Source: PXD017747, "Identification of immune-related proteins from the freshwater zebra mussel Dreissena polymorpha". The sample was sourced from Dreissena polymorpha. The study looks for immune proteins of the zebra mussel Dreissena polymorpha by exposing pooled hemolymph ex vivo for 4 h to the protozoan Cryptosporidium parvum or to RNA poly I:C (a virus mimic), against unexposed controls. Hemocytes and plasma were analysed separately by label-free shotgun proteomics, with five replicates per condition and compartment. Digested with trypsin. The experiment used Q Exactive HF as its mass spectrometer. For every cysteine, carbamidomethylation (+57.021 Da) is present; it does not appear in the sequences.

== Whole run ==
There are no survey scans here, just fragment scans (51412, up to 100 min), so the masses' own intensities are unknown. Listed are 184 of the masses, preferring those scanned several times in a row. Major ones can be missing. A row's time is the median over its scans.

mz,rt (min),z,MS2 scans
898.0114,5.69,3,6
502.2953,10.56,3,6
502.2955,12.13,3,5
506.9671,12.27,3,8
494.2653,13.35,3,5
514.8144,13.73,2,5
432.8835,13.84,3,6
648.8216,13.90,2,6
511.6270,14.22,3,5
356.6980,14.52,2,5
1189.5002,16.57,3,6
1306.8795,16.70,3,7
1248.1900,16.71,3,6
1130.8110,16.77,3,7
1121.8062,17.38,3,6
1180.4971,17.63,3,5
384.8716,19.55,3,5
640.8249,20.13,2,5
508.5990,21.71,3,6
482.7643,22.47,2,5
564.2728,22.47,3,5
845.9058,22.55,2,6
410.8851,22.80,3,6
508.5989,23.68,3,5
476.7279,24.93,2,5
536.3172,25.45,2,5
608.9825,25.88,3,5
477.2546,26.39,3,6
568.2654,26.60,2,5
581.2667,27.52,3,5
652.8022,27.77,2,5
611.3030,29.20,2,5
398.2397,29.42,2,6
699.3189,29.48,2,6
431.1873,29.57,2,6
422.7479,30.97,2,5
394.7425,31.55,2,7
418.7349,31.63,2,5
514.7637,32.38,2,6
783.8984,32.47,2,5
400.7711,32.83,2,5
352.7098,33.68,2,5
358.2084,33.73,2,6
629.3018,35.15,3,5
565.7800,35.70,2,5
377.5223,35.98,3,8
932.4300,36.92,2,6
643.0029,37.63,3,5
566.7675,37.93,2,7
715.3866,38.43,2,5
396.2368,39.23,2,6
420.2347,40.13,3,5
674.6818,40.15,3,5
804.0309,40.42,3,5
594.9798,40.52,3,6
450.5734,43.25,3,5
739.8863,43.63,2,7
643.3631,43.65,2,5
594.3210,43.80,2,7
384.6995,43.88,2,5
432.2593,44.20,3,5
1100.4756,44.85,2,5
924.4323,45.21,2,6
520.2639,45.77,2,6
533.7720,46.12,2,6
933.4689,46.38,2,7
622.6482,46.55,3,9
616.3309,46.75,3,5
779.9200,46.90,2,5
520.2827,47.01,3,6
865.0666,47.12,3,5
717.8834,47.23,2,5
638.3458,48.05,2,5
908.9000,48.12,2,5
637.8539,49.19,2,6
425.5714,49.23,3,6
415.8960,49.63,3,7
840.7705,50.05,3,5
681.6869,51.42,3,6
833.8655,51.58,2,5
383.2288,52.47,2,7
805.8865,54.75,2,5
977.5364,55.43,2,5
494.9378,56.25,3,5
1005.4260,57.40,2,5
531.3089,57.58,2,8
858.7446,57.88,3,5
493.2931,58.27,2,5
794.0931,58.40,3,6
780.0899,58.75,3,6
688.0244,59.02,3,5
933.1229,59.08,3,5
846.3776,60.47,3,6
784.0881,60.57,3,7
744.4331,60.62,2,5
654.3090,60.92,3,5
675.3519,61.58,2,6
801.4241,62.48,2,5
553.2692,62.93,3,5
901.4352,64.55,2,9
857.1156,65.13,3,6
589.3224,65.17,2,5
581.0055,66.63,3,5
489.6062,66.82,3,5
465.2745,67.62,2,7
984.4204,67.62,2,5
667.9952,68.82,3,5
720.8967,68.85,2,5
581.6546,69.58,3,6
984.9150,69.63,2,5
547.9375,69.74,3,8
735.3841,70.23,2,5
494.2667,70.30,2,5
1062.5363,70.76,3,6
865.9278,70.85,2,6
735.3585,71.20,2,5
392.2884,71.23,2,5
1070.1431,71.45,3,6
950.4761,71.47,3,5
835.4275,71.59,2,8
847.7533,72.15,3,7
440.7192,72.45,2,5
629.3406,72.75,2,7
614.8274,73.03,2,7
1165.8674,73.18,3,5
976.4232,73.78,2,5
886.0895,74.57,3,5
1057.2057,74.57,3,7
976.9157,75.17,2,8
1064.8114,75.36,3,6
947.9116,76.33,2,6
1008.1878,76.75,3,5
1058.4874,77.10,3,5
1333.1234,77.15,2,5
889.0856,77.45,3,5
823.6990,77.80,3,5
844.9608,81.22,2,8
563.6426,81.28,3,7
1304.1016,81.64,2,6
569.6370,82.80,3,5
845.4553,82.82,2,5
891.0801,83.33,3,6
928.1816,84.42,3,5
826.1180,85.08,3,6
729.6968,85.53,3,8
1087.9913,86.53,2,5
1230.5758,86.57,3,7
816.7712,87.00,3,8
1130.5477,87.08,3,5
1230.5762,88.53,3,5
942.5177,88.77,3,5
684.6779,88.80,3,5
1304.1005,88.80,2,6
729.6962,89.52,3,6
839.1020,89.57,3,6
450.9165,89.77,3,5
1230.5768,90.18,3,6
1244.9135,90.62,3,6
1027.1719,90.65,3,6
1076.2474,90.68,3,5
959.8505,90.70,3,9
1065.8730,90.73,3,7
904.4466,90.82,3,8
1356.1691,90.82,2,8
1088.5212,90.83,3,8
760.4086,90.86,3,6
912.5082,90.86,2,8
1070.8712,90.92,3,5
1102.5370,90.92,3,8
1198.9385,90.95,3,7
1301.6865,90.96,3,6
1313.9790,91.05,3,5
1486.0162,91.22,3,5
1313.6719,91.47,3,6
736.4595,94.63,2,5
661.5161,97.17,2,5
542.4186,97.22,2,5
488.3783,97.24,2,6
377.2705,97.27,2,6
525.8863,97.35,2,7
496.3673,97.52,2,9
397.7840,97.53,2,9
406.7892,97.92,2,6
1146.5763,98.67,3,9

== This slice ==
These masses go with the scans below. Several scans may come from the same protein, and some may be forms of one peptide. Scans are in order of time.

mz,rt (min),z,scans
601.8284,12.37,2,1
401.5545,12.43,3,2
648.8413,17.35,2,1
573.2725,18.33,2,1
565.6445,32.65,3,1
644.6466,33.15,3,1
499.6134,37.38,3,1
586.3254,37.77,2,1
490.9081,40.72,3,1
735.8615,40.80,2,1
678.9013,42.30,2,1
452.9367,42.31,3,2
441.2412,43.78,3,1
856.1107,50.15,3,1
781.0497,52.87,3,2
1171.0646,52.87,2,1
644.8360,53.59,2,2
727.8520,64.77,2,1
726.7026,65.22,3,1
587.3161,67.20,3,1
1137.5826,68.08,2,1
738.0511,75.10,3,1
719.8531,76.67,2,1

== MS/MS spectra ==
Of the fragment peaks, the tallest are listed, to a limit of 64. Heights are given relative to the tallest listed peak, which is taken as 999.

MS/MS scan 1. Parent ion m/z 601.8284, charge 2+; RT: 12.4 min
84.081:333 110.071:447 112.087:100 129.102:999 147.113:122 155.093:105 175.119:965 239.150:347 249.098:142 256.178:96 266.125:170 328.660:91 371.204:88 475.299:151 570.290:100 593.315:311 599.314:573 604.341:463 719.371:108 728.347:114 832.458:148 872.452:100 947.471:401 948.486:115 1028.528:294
Candidate: VRDLDETAKR 99%
Matched peaks: y1 (175.119), b5 (599.314), y5 (604.341), y8 (947.471), b2-NH3 (239.150), imm(K-NH3) (84.081), p-NH3++ (593.315), b9 (1028.528), y4 (475.299), y7 (832.458), b6 (728.347), y6 (719.371), imm(R-NH3) (112.087), b2 (256.178), b3 (371.204)

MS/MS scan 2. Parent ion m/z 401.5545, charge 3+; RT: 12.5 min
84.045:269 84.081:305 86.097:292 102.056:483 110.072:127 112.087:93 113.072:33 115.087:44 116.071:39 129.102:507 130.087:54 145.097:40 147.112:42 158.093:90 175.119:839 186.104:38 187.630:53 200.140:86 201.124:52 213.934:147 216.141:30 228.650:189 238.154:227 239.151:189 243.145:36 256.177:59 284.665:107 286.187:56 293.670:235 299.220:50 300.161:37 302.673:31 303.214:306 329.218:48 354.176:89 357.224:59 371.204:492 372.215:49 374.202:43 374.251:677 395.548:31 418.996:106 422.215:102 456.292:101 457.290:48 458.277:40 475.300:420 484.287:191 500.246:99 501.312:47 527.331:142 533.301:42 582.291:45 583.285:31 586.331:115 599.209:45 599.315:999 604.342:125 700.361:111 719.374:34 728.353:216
The same neutral mass as scan 1, in a different charge state and at about the same time. Shared peaks include that scan's b2, b3, b5, b6, y1, y4, y5 and y6.
Candidate: VRDLDETAKR 99%
Matched peaks: b5 (599.315), y1 (175.119), y3 (374.251), b3 (371.204), imm(E) (102.056), y4 (475.300), y2 (303.214), imm(K-NH3) (84.081), imm(L/I) (86.097), imm(E-H2O) (84.045), y5-H2O++ (293.670), y4++ (238.154), b6 (728.353), b4 (484.287), b2-NH3 (239.151), y5 (604.342), y5-H2O (586.331), a6 (700.361), a4 (456.292), internal RDLD (500.246), imm(R-NH3) (112.087), y1-NH3 (158.093), b3-NH3 (354.176), internal AK (200.140), y3-NH3 (357.224), b2 (256.177), y2-NH3 (286.187), y3++ (187.630), y4-H2O (457.290), b5-NH3 (582.291), y4-NH3 (458.277), b3++ (186.104), b5++ (300.161), y6 (719.374), p-H2O+++ (395.548), y5++ (302.673)

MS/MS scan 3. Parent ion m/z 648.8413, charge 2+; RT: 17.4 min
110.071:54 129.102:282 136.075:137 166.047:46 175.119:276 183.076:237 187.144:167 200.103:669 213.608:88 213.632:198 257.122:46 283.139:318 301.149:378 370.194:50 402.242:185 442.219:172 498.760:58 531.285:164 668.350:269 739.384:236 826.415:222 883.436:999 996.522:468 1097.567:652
Candidate: AQTLGSAHEVQR 90%
Matched peaks: y8 (883.436), b2 (200.103), y10 (1097.567), y9 (996.522), b3 (301.149), b3-H2O (283.139), y1 (175.119), y5 (668.350), b2-NH3 (183.076), y6 (739.384), y7 (826.415), y3 (402.242), y8++ (442.219), y4 (531.285), y9++ (498.760), imm(H) (110.071), y6++ (370.194)

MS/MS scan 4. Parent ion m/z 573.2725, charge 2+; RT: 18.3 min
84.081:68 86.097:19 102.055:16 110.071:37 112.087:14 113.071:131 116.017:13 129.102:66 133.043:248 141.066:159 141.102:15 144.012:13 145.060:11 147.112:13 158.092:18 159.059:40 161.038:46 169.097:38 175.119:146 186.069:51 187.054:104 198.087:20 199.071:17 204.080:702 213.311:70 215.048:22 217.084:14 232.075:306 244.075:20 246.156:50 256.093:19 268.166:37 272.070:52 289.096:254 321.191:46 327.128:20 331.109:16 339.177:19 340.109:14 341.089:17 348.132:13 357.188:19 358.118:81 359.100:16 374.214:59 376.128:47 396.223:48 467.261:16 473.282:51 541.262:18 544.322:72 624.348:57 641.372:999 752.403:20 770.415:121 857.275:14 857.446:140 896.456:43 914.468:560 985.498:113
Candidate: CAGSEPAVQAR 99%
Matched peaks: y6 (641.372), a2 (204.080), y9 (914.468), b2 (232.075), b3 (289.096), a1 (133.043), y1 (175.119), y8 (857.446), y7 (770.415), y10 (985.498), b4-H2O (358.118), y5 (544.322), y3 (374.214), y6-NH3 (624.348), y4 (473.282), y2 (246.156), internal PAVQ (396.223), b4 (376.128), y6++ (321.191), y9-H2O (896.456), internal PA (169.097), internal PAV (268.166), y7-H2O (752.403), y3-NH3 (357.188), y1-NH3 (158.092), internal SE-H2O (199.071), internal PAVQA (467.261), imm(E) (102.055), internal PA-CO (141.102), imm(R-NH3) (112.087), internal SE (217.084), a4 (348.132), internal GS (145.060)

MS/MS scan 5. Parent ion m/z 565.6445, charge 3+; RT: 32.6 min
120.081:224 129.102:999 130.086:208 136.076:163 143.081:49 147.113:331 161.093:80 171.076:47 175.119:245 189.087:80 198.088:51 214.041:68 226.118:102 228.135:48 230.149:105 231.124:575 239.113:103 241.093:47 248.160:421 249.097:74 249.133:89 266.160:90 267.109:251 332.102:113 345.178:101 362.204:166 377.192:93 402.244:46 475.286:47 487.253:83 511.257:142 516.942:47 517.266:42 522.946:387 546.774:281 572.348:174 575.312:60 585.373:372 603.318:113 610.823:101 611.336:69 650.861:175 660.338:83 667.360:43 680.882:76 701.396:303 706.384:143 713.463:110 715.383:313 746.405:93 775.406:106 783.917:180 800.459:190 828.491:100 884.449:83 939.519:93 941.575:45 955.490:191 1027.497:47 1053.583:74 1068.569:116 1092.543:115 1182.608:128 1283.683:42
Candidate: KHEGLERDLAALNTK 99%
Matched peaks: y1-H2O (129.102), y2 (248.160), y14+++ (522.946), y1 (147.113), y13++ (715.383), y1-NH3 (130.086), y14++ (783.917), y12++ (650.861), y3 (362.204), y13-H2O++ (706.384), y14-NH3++ (775.406), y2-H2O (230.149), y3-NH3 (345.178), b11++ (610.823), b3-H2O (377.192), b2 (266.160), b2-NH3 (249.133), b10++ (575.312), y4 (475.286), b12++ (667.360), y12-NH3 (1283.683)

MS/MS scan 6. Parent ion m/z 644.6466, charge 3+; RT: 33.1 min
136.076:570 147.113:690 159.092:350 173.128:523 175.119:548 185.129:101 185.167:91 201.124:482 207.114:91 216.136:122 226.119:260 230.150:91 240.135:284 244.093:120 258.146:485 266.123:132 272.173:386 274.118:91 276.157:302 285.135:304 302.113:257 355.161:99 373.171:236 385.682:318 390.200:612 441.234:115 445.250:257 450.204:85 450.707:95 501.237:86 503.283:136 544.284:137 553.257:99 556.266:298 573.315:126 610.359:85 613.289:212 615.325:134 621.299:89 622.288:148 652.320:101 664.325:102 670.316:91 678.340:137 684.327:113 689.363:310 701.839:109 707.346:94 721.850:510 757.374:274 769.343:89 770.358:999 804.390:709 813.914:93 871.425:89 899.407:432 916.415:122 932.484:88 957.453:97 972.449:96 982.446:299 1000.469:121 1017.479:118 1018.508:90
Candidate: FHRDVDETKDWINEK 99%
Matched peaks: b6 (770.358), y6 (804.390), y1 (147.113), y3 (390.200), y2-H2O (258.146), b7 (899.407), imm(W) (159.092), b6++ (385.682), y5 (689.363), b2 (285.135), y2 (276.157), b8-H2O (982.446), b4 (556.266), internal DW (302.113), y3-NH3 (373.171), b10-H2O++ (613.289), b10++ (622.288), y4 (503.283), internal NE (244.093), b3 (441.234), b7++ iso1 (450.707), internal DW-CO (274.118), internal TK (230.150), y7 (932.484), b7++ (450.204)

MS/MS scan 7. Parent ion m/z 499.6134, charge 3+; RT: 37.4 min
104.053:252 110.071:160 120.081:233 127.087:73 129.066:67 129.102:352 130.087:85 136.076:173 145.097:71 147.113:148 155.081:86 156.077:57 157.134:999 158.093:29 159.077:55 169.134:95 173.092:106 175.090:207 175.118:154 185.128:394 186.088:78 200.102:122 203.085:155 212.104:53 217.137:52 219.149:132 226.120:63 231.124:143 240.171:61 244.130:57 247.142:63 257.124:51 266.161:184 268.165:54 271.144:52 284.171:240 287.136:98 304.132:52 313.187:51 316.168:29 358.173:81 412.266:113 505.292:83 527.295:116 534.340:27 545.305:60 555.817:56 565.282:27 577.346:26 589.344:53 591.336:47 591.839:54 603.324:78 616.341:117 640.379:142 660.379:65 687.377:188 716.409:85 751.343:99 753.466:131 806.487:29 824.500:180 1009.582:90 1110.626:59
Candidate: ALMATGQALIDKHK 99%
Matched peaks: a2 (157.134), b2 (185.128), y1-H2O (129.102), imm(M) (104.053), y2 (284.171), internal MA-CO (175.090), y2-H2O (266.161), y7 (824.500), imm(H) (110.071), internal MA (203.085), y1 (147.113), y5 (640.379), y6 (753.466), y4 (527.295), y3 (412.266), internal AT (173.092), internal TGQ (287.136), y9 (1009.582), internal AT-H2O (155.081), y1-NH3 (130.087), y9++ (505.292), internal ATGQ (358.173), internal GQ (186.088), internal AT-CO (145.097), y10 (1110.626), internal DK (244.130), y10++ (555.817), internal TG (159.077), y11++ iso1 (591.839), internal MAT (304.132), internal GQA (257.124), y11++ (591.336), internal GQ-CO (158.093), b3 (316.168), y7-H2O (806.487)
Likely co-fragmented peptide: GAALAAAVAER/2 at m/z 500.28, with b2 (129.066), y1 (175.118), b3 (200.102), b4 (313.187), y5 (545.305), y6 (616.341), y7 (687.377)

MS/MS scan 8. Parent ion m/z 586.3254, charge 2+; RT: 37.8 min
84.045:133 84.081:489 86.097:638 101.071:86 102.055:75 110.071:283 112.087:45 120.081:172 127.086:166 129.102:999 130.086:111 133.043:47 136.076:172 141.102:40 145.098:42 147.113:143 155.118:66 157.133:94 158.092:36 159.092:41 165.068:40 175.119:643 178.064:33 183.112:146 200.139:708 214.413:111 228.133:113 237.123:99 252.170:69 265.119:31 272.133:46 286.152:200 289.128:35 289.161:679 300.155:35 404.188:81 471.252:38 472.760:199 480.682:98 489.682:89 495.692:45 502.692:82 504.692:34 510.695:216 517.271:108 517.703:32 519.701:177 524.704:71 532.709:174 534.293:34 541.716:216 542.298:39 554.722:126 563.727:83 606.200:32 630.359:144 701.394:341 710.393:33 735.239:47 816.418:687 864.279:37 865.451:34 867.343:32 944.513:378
Candidate: NLKDALIDNR 99%
Matched peaks: a2 (200.139), y7 (816.418), y2 (289.161), y1 (175.119), imm(L/I) (86.097), imm(K-NH3) (84.081), y8 (944.513), y6 (701.394), y8++ (472.760), y5 (630.359), b2 (228.133), y4 (517.271), y3 (404.188), y2-NH3 (272.133), imm(R-NH3) (112.087), b4 (471.252), y1-NH3 (158.092), internal DAL (300.155)

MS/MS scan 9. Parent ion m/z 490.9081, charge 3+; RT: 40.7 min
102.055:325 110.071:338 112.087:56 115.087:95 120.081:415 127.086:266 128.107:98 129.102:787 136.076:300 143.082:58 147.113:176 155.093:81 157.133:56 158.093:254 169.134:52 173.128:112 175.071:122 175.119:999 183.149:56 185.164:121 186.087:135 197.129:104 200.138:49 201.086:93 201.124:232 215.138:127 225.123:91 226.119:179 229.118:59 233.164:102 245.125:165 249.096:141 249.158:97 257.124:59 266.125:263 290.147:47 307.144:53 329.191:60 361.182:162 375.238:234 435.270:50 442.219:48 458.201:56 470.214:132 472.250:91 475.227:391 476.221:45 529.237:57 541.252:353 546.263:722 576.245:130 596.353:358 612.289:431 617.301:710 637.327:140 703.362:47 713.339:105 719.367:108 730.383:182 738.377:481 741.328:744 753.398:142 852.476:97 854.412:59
Candidate: HQGFAAELAANADR 99%
Matched peaks: y1 (175.119), b7 (741.328), y5 (546.263), y6 (617.301), b6 (612.289), imm(F) (120.081), y4 (475.227), b5 (541.252), imm(H) (110.071), imm(E) (102.055), b2 (266.125), y1-NH3 (158.093), y7 (730.383), y3 (361.182), b2-NH3 (249.096), internal QG (186.087), b4 (470.214), a7 (713.339), internal AA-CO (115.087), internal AE (201.086), b8 (854.412), internal AAN (257.124), internal AA (143.082), y5-NH3 (529.237), y4-NH3 (458.201), imm(R-NH3) (112.087), a4 (442.219), y2 (290.147)

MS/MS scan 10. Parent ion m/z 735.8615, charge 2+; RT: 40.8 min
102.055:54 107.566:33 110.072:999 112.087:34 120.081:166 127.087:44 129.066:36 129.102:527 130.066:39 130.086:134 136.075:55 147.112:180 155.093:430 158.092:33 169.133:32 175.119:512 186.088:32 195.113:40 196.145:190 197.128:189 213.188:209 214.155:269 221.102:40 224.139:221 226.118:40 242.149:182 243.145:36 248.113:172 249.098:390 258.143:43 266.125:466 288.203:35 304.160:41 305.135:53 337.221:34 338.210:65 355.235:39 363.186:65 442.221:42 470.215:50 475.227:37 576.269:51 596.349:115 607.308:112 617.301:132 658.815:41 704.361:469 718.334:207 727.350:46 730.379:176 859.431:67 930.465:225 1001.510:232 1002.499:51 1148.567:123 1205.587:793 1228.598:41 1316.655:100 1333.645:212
Same neutral mass as scan 9, at another charge and at about the same time. Recurring here: scan 9's b2, b4, y1, y4, y6 and y7.
Candidate: HQGFAAELAANADR 99%
Matched peaks: imm(H) (110.072), y12 (1205.587), y1 (175.119), b2 (266.125), b2-NH3 (249.098), y10 (1001.510), y9 (930.465), y13 (1333.645), y7 (730.379), b2-H2O (248.113), imm(F) (120.081), y6 (617.301), y11 (1148.567), y8 (859.431), imm(E) (102.055), b3-H2O (305.135), b4 (470.215), p-NH3++ (727.350), a4 (442.221), y13-NH3++ (658.815), y4 (475.227), imm(R-NH3) (112.087), y1-NH3 (158.092), internal QG (186.088)

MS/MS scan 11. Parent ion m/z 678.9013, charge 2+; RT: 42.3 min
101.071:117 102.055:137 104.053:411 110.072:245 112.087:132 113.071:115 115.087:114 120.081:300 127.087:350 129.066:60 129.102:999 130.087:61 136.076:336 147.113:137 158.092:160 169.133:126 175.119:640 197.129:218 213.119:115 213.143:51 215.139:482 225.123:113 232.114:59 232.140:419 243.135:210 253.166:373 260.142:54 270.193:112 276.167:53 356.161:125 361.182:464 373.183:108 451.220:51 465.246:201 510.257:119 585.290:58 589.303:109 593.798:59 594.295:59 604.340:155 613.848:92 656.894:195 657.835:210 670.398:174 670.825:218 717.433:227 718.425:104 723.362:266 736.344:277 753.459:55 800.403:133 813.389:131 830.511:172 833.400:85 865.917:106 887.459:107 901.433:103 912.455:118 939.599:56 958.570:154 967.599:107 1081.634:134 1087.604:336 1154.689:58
Candidate: IREQIITLNTR 99%
Matched peaks: y1 (175.119), b2-NH3 (253.166), y9 (1087.604), y6 (717.433), p-NH3++ (670.398), y7 (830.511), y1-NH3 (158.092), y5 (604.340), y8 (958.570), imm(E) (102.055), b9 (1081.634), imm(R-NH3) (112.087), imm(Q) (101.071), b2 (270.193), y3-NH3 (373.183), b8 (967.599), y10-NH3++ (613.848), a8 (939.599), b6 (753.459), y2 (276.167)

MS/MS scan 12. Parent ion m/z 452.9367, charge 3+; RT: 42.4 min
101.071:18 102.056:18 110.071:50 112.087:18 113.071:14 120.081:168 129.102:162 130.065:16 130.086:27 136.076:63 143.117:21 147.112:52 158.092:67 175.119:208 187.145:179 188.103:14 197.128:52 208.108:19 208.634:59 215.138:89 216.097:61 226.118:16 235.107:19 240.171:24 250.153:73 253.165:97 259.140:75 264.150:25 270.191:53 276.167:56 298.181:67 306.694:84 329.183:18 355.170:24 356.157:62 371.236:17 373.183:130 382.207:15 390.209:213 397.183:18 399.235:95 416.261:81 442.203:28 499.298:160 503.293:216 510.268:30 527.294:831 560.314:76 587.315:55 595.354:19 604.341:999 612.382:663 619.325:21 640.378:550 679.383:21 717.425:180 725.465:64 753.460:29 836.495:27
Same neutral mass as scan 11, in a different charge state and at about the same time. The peaks in common include scan 11's b2, b6, y1, y2, y5 and y6.
Candidate: IREQIITLNTR 99%
Matched peaks: y5 (604.341), b4 (527.294), a5 (612.382), b5 (640.378), y4 (503.293), y3 (390.209), y1 (175.119), y6 (717.425), internal IT-CO (187.145), a4 (499.298), y3-NH3 (373.183), b2-NH3 (253.165), b3 (399.235), internal IT (215.138), y2-NH3 (259.140), y1-NH3 (158.092), a6 (725.465), internal NT (216.097), y2 (276.167), y5-NH3 (587.315), b2 (270.191), internal IT-H2O (197.128), b4-NH3 (510.268), b6 (753.460), b7-H2O (836.495), b4++ (264.150), internal TLN (329.183), imm(R-NH3) (112.087), imm(E) (102.056), imm(Q) (101.071), a3 (371.236), b3-NH3 (382.207), internal NT-CO (188.103)

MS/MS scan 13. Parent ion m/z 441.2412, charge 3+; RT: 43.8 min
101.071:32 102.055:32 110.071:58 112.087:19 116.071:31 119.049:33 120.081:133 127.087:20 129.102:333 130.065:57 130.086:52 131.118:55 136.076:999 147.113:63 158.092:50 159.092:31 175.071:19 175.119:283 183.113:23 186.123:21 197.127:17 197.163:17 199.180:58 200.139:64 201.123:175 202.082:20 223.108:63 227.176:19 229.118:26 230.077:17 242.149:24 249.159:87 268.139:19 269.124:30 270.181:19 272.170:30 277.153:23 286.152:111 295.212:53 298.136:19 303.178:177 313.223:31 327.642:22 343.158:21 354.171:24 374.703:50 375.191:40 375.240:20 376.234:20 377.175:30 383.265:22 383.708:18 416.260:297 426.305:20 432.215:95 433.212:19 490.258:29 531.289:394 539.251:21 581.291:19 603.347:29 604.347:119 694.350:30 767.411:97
Candidate: AKLLDSYDLQR 99%
Matched peaks: imm(Y) (136.076), y4 (531.289), y3 (416.260), y1 (175.119), y2 (303.178), internal LD-CO (201.123), y2-NH3 (286.152), b2 (200.139), internal LL-CO (199.180), b3-H2O (295.212), y1-NH3 (158.092), imm(Q) (101.071), b3 (313.223), y5 (694.350), internal LD (229.118), internal LQ (242.149), b2-NH3 (183.113), b4 (426.305), imm(R-NH3) (112.087), internal LL (227.176)

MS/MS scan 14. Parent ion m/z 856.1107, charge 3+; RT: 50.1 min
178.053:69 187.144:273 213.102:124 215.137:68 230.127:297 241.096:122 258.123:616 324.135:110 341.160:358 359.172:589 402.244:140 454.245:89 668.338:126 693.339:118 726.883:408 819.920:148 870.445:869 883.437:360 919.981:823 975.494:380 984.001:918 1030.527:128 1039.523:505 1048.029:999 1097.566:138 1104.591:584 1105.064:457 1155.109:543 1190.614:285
Compared with scan 3, the neutral mass is about 1269.64 Da heavier. Recurring here: scan 3's y3, y5, y8 and y10.
Candidate: WATLQQVTADRAQTLGSAHEVQR 99%
Matched peaks: y19++ (1048.029), y18++ (984.001), y16++ (870.445), y17++ (919.981), b2 (258.123), b3 (359.172), y20++ (1104.591), y21++ (1155.109), y19-NH3++ (1039.523), y13++ (726.883), y18-NH3++ (975.494), y8 (883.437), b3-H2O (341.160), a2 (230.127), y22++ (1190.614), internal TL-CO (187.144), y15++ (819.920), y3 (402.244), y10 (1097.566), y5 (668.338), b4-H2O (454.245), internal TL (215.137)

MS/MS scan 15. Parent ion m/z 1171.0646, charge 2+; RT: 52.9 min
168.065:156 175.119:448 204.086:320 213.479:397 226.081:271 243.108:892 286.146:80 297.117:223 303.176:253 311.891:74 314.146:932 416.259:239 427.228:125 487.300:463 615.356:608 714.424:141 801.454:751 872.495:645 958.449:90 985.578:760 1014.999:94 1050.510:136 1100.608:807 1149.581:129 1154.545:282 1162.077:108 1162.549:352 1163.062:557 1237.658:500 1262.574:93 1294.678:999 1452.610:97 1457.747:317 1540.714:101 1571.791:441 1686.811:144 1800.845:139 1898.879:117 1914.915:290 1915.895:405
Candidate: NQALNNDNYGHDLASVQALQR 99%
Matched peaks: y12 (1294.678), b3 (314.146), b2 (243.108), y10 (1100.608), y9 (985.578), y7 (801.454), y8 (872.495), y5 (615.356), y11 (1237.658), y4 (487.300), y1 (175.119), y14 (1571.791), p-NH3++ (1162.549), y13 (1457.747), y17 (1914.915), b2-NH3 (226.081), y2 (303.176), y3 (416.259), b3-NH3 (297.117), y15 (1686.811), y6 (714.424), y16 (1800.845), b4 (427.228), p-H2O++ (1162.077), b13-NH3 (1452.610), a3 (286.146)

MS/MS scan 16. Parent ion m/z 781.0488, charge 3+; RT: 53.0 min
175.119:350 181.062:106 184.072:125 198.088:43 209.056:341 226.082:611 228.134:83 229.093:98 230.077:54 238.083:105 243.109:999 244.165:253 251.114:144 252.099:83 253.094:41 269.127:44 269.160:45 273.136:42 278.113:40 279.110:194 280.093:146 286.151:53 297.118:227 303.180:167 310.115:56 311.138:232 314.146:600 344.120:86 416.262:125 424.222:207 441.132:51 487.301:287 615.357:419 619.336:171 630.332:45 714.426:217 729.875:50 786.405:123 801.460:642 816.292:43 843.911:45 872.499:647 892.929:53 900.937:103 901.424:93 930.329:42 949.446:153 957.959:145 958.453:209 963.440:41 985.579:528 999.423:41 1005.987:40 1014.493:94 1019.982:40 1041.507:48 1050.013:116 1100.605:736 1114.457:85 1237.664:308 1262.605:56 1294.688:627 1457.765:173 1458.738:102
The same neutral mass as scan 15, at another charge and at about the same time. Shared peaks include that scan's y6, y7, y8, y9, y10, y11, y12 and y13.
Candidate: NQALNNDNYGHDLASVQALQR 99%
Matched peaks: b2 (243.109), y10 (1100.605), y8 (872.499), y7 (801.460), y12 (1294.688), b2-NH3 (226.082), b3 (314.146), y9 (985.579), y5 (615.357), y1 (175.119), y11 (1237.664), y4 (487.301), b3-NH3 (297.118), y6 (714.426), y17++ iso1 (958.453), y13 (1457.765), y11++ (619.336), y2 (303.180), y17-NH3++ (949.446), y17++ (957.959), y3 (416.262), y14++ (786.405), y19++ (1050.013), y16++ (900.937), internal NN (229.093), y18++ (1014.493), internal NND (344.120), internal LN (228.134), internal GHD (310.115), internal ND (230.077), a3 (286.151), y19-NH3++ (1041.507), y15++ (843.911), internal HD (253.094), b18++ (963.440), internal NY (278.113), y18-NH3++ (1005.987), b19++ (1019.982)

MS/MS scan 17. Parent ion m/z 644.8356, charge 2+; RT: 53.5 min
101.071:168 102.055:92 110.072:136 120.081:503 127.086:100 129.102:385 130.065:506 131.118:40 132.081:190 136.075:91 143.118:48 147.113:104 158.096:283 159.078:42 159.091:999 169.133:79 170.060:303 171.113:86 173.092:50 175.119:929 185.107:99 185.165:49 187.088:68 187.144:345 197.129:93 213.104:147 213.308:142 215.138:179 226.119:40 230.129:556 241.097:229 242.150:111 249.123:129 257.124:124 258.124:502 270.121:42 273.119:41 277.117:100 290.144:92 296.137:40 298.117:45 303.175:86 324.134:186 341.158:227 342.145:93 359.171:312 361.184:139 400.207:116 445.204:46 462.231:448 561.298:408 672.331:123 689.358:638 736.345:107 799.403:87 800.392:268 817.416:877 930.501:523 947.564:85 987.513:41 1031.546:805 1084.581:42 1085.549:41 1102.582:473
Candidate: WATLQQVTADR 99%
Matched peaks: imm(W) (159.091), y1 (175.119), y7 (817.416), y9 (1031.546), y6 (689.358), a2 (230.129), y8 (930.501), b2 (258.124), y10 (1102.582), y4 (462.231), y5 (561.298), internal TL-CO (187.144), b3 (359.171), y7-NH3 (800.392), b3-H2O (341.158), internal TL (215.138), imm(Q) (101.071), y3 (361.184), internal QQ (257.124), y6-NH3 (672.331), y7-H2O++ (400.207), internal LQ (242.150), internal TL-H2O (197.129), y2 (290.144), y7-H2O (799.403), internal AT (173.092), y4-NH3 (445.204), y10-H2O (1084.581), y10-NH3 (1085.549), y2-NH3 (273.119)

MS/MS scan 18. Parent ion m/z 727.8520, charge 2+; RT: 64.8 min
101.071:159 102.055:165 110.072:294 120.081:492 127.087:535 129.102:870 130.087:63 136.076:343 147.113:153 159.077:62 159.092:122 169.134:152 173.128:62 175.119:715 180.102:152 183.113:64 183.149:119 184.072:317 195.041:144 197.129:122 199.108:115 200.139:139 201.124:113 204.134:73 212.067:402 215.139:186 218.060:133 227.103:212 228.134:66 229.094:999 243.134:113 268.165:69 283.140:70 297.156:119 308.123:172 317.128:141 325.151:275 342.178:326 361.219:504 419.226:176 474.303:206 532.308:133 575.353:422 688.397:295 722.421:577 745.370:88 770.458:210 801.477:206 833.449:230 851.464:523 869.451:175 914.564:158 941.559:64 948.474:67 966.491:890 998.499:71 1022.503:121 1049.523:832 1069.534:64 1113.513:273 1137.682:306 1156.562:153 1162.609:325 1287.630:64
Candidate: NNLM[Oxidation]DEFTISVR 99%
Matched peaks: b2 (229.094), y8 (966.491), y9-CH4SO (1049.523), y1 (175.119), y6 (722.421), y7 (851.464), y3 (361.219), imm(F) (120.081), y5 (575.353), b2-NH3 (212.067), b3 (342.178), y10-CH4SO (1162.609), b3-NH3 (325.151), y7-H2O (833.449), y4 (474.303), internal TI (215.139), imm(E) (102.055), internal NL-CO (200.139), internal TI-H2O (197.129), internal IS (201.124), y8-H2O (948.474), internal NL (228.134), internal IS-H2O (183.113), internal IS-CO (173.128)

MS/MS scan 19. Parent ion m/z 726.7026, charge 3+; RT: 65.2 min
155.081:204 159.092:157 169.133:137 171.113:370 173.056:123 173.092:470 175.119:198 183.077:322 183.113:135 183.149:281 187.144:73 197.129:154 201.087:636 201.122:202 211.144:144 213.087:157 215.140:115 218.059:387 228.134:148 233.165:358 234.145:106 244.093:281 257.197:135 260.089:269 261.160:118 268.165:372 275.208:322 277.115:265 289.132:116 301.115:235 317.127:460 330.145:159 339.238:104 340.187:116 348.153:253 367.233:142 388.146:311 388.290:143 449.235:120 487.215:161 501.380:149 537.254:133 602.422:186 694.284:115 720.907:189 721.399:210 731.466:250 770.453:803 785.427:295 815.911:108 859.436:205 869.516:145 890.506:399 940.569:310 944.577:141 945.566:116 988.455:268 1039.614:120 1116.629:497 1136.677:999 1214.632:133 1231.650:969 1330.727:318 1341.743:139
Candidate: EAFLSGDQVDGDNVETLIKK 99%
Matched peaks: y11 (1231.650), b2 (201.087), y10 (1116.629), a2 (173.092), b2-H2O (183.077), y2 (275.208), y12 (1330.727), internal SGDQ (388.146), internal SGD (260.089), b3 (348.153), y6 (731.466), internal GDQ (301.115), y16++ (859.436), y5 (602.422), b3-H2O (330.145), y4 (501.380), y3 (388.290), y8 (944.577), y2-H2O (257.197), y11-NH3 (1214.632), y15++ (815.911)
Likely co-fragmented peptide: CGVPVAVPALTVNR/2 at m/z 726.90, with y1 (175.119), b2 (218.059), b3 (317.127), y7 (770.453), y8 (869.516), y11 (1136.677)

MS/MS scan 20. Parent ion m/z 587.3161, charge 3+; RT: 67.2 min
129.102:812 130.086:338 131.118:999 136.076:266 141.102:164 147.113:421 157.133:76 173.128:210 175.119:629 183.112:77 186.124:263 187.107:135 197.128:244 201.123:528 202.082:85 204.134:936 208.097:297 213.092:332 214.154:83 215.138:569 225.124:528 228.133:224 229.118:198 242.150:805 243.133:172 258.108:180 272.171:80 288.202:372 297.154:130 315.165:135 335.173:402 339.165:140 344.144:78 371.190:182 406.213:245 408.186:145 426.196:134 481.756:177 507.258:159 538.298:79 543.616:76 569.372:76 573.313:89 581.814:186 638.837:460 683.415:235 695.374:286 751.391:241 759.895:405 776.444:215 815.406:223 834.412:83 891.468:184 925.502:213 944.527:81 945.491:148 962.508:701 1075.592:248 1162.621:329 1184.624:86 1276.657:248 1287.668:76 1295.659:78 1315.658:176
Candidate: LQELNSIADRLTAMGK 99%
Matched peaks: y2 (204.134), y1-H2O (129.102), b2 (242.150), y9 (962.508), internal LT (215.138), b2-NH3 (225.124), internal SI (201.123), y12++ (638.837), y1 (147.113), y14++ (759.895), y3 (335.173), y1-NH3 (130.086), y11 (1162.621), y13++ (695.374), y2-H2O (186.124), y10 (1075.592), y12 (1276.657), y4 (406.213), internal LT-H2O (197.128), y14-NH3++ (751.391), internal LN (228.133), y15-NH3++ (815.406), y7 (776.444), internal SI-CO (173.128), y11++ (581.814), y8 (891.468), b3 (371.190), internal QE (258.108), y9++ (481.756), internal EL (243.133), y5 (507.258), y9-NH3 (945.491), y2-NH3 (187.107), internal LNS (315.165), internal LNS-H2O (297.154), internal NS (202.082), a2 (214.154), y10++ (538.298), internal SI-H2O (183.112)

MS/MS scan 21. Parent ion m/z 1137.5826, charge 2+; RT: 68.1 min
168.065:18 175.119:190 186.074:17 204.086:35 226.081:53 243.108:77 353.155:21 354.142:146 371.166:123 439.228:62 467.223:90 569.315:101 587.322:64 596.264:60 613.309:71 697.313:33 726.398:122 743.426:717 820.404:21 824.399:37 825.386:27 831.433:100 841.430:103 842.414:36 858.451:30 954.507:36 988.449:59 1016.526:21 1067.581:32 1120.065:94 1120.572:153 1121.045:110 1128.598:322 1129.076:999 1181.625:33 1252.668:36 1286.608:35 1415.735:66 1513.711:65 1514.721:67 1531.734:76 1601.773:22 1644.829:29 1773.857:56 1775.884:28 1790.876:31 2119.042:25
Candidate: QNQIETQYANLLDLGNQRR 90%
Matched peaks: p-NH3++ (1129.076), y6 (743.426), y1 (175.119), b3-NH3 (354.142), b3 (371.166), y6-NH3 (726.398), y7-NH3 (841.430), y14++ (831.433), b4-NH3 (467.223), b2 (243.108), b13 (1531.734), y5-NH3 (613.309), b13-NH3 (1514.721), y12-NH3 (1415.735), b13-H2O (1513.711), b5-NH3 (596.264), b8-NH3 (988.449), b2-NH3 (226.081), b7-H2O (824.399), y8-NH3 (954.507), y11-NH3 (1252.668), b11-NH3 (1286.608), b6-NH3 (697.313), y10-NH3 (1181.625), y9-NH3 (1067.581), y7 (858.451), b14 (1644.829), b3-H2O (353.155), y17++ (1016.526)

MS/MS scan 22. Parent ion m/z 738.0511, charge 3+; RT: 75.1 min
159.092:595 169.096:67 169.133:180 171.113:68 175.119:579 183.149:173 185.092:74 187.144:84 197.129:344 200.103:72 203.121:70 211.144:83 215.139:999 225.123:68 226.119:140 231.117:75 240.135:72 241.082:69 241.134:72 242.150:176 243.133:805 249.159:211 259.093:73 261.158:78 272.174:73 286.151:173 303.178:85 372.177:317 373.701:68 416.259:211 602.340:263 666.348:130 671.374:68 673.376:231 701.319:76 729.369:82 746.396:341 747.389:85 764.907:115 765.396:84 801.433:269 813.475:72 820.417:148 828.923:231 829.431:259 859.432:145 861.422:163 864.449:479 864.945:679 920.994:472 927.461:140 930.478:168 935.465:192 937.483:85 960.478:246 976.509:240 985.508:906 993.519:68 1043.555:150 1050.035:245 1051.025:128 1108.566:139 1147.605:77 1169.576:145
Candidate: LEELAQAREELEQAWIQR 99%
Matched peaks: a2 (215.139), y16++ (985.508), b2 (243.133), y14++ iso1 (864.945), imm(W) (159.092), y1 (175.119), y14++ (864.449), y15++ (920.994), b3 (372.177), y6 (801.433), y4 (602.340), y13++ iso1 (829.431), y17++ (1050.035), y16-H2O++ (976.509), y5 (673.376), y13++ (828.923), y3 (416.259), internal IQ (242.150), y2-NH3 (286.151), y7 (930.478), y8 (1043.555), y13-NH3++ (820.417), b10 (1169.576), b6-H2O (666.348), y12++ (764.907), y2 (303.178), y11++ (729.369), internal EE (259.093), internal AQ (200.103), internal EE-H2O (241.082), b2-H2O (225.123)

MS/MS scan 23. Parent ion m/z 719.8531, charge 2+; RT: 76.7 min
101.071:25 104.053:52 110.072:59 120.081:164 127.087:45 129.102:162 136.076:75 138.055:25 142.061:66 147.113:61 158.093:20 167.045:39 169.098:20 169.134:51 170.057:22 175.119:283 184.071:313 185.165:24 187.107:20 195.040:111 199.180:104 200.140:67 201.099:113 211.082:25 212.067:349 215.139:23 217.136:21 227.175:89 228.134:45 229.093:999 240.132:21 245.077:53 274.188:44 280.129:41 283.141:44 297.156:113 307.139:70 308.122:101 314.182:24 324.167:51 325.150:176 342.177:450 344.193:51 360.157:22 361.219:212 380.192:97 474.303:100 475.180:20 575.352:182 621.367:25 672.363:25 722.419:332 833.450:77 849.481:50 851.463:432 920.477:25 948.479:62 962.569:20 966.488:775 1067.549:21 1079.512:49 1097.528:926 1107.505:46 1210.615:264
Compared with scan 18, this peptide measures about 16.00 Da lighter. The peaks in common include scan 18's b3, y1, y3, y4, y5, y6, y7 and y8.
Candidate: NNLMDEFTISVR 99%
Matched peaks: b2 (229.093), y9 (1097.528), y8 (966.488), b3 (342.177), y7 (851.463), b2-NH3 (212.067), y6 (722.419), y1 (175.119), y10 (1210.615), y3 (361.219), y5 (575.352), b3-NH3 (325.150), imm(F) (120.081), a2 (201.099), y4 (474.303), y7-H2O (833.450), internal NL-CO (200.140), y8-H2O (948.479), internal DE (245.077), imm(M) (104.053), y3-NH3 (344.193), b3-H2O (324.167), y9-H2O (1079.512), internal NL (228.134), y2 (274.188), b2-H2O (211.082), a3 (314.182), internal TI (215.139), internal LMD (360.157), y1-NH3 (158.093), internal SV (187.107), internal SV-H2O (169.098)

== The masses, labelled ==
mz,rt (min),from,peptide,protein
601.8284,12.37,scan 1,VRDLDETAKR,SH3 domain-containing protein (A0A9D3XYY4)
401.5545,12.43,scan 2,VRDLDETAKR,SH3 domain-containing protein (A0A9D3XYY4)
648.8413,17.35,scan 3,AQTLGSAHEVQR,SH3 domain-containing protein (A0A9D3XYY4)
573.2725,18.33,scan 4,CAGSEPAVQAR,SH3 domain-containing protein (A0A9D3XYY4)
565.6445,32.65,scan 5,KHEGLERDLAALNTK,SH3 domain-containing protein (A0A9D3XYY4)
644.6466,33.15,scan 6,FHRDVDETKDWINEK,SH3 domain-containing protein (A0A9D3XYY4)
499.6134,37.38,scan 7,ALMATGQALIDKHK,SH3 domain-containing protein (A0A9D3XYY4)
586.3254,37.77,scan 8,NLKDALIDNR,SH3 domain-containing protein (A0A9D3XYY4)
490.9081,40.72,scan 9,HQGFAAELAANADR,SH3 domain-containing protein (A0A9D3XYY4)
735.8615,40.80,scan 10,HQGFAAELAANADR,SH3 domain-containing protein (A0A9D3XYY4)
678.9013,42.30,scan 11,IREQIITLNTR,SH3 domain-containing protein (A0A9D3XYY4)
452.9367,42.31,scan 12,IREQIITLNTR,SH3 domain-containing protein (A0A9D3XYY4)
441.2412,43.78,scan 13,AKLLDSYDLQR,SH3 domain-containing protein (A0A9D3XYY4)
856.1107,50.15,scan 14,WATLQQVTADRAQTLGSAHEVQR,SH3 domain-containing protein (A0A9D3XYY4)
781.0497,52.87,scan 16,NQALNNDNYGHDLASVQALQR,SH3 domain-containing protein (A0A9D3XYY4)
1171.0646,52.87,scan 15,NQALNNDNYGHDLASVQALQR,SH3 domain-containing protein (A0A9D3XYY4)
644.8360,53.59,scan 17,WATLQQVTADR,SH3 domain-containing protein (A0A9D3XYY4)
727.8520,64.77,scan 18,NNLM[Oxidation]DEFTISVR,SH3 domain-containing protein (A0A9D3XYY4)
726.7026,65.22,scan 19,EAFLSGDQVDGDNVETLIKK,SH3 domain-containing protein (A0A9D3XYY4)
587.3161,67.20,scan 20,LQELNSIADRLTAMGK,SH3 domain-containing protein (A0A9D3XYY4)
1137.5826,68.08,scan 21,QNQIETQYANLLDLGNQRR,SH3 domain-containing protein (A0A9D3XYY4)
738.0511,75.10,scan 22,LEELAQAREELEQAWIQR,SH3 domain-containing protein (A0A9D3XYY4)
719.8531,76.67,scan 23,NNLMDEFTISVR,SH3 domain-containing protein (A0A9D3XYY4)

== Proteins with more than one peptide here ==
- Scans 1, 2, 3, 4, 5, 6, 7, 8, 9, 10, 11, 12, 13, 14, 15, 16, 17, 18, 19, 20, 21, 22 and 23: 18 peptides of SH3 domain-containing protein (DPMN_194384, A0A9D3XYY4). These scans cover residues 644-674, 737-752, 759-853, 986-996, 1073-1090, 1118-1137, 1186-1195, 1243-1256 and 1259-1283 of its 1925 residues.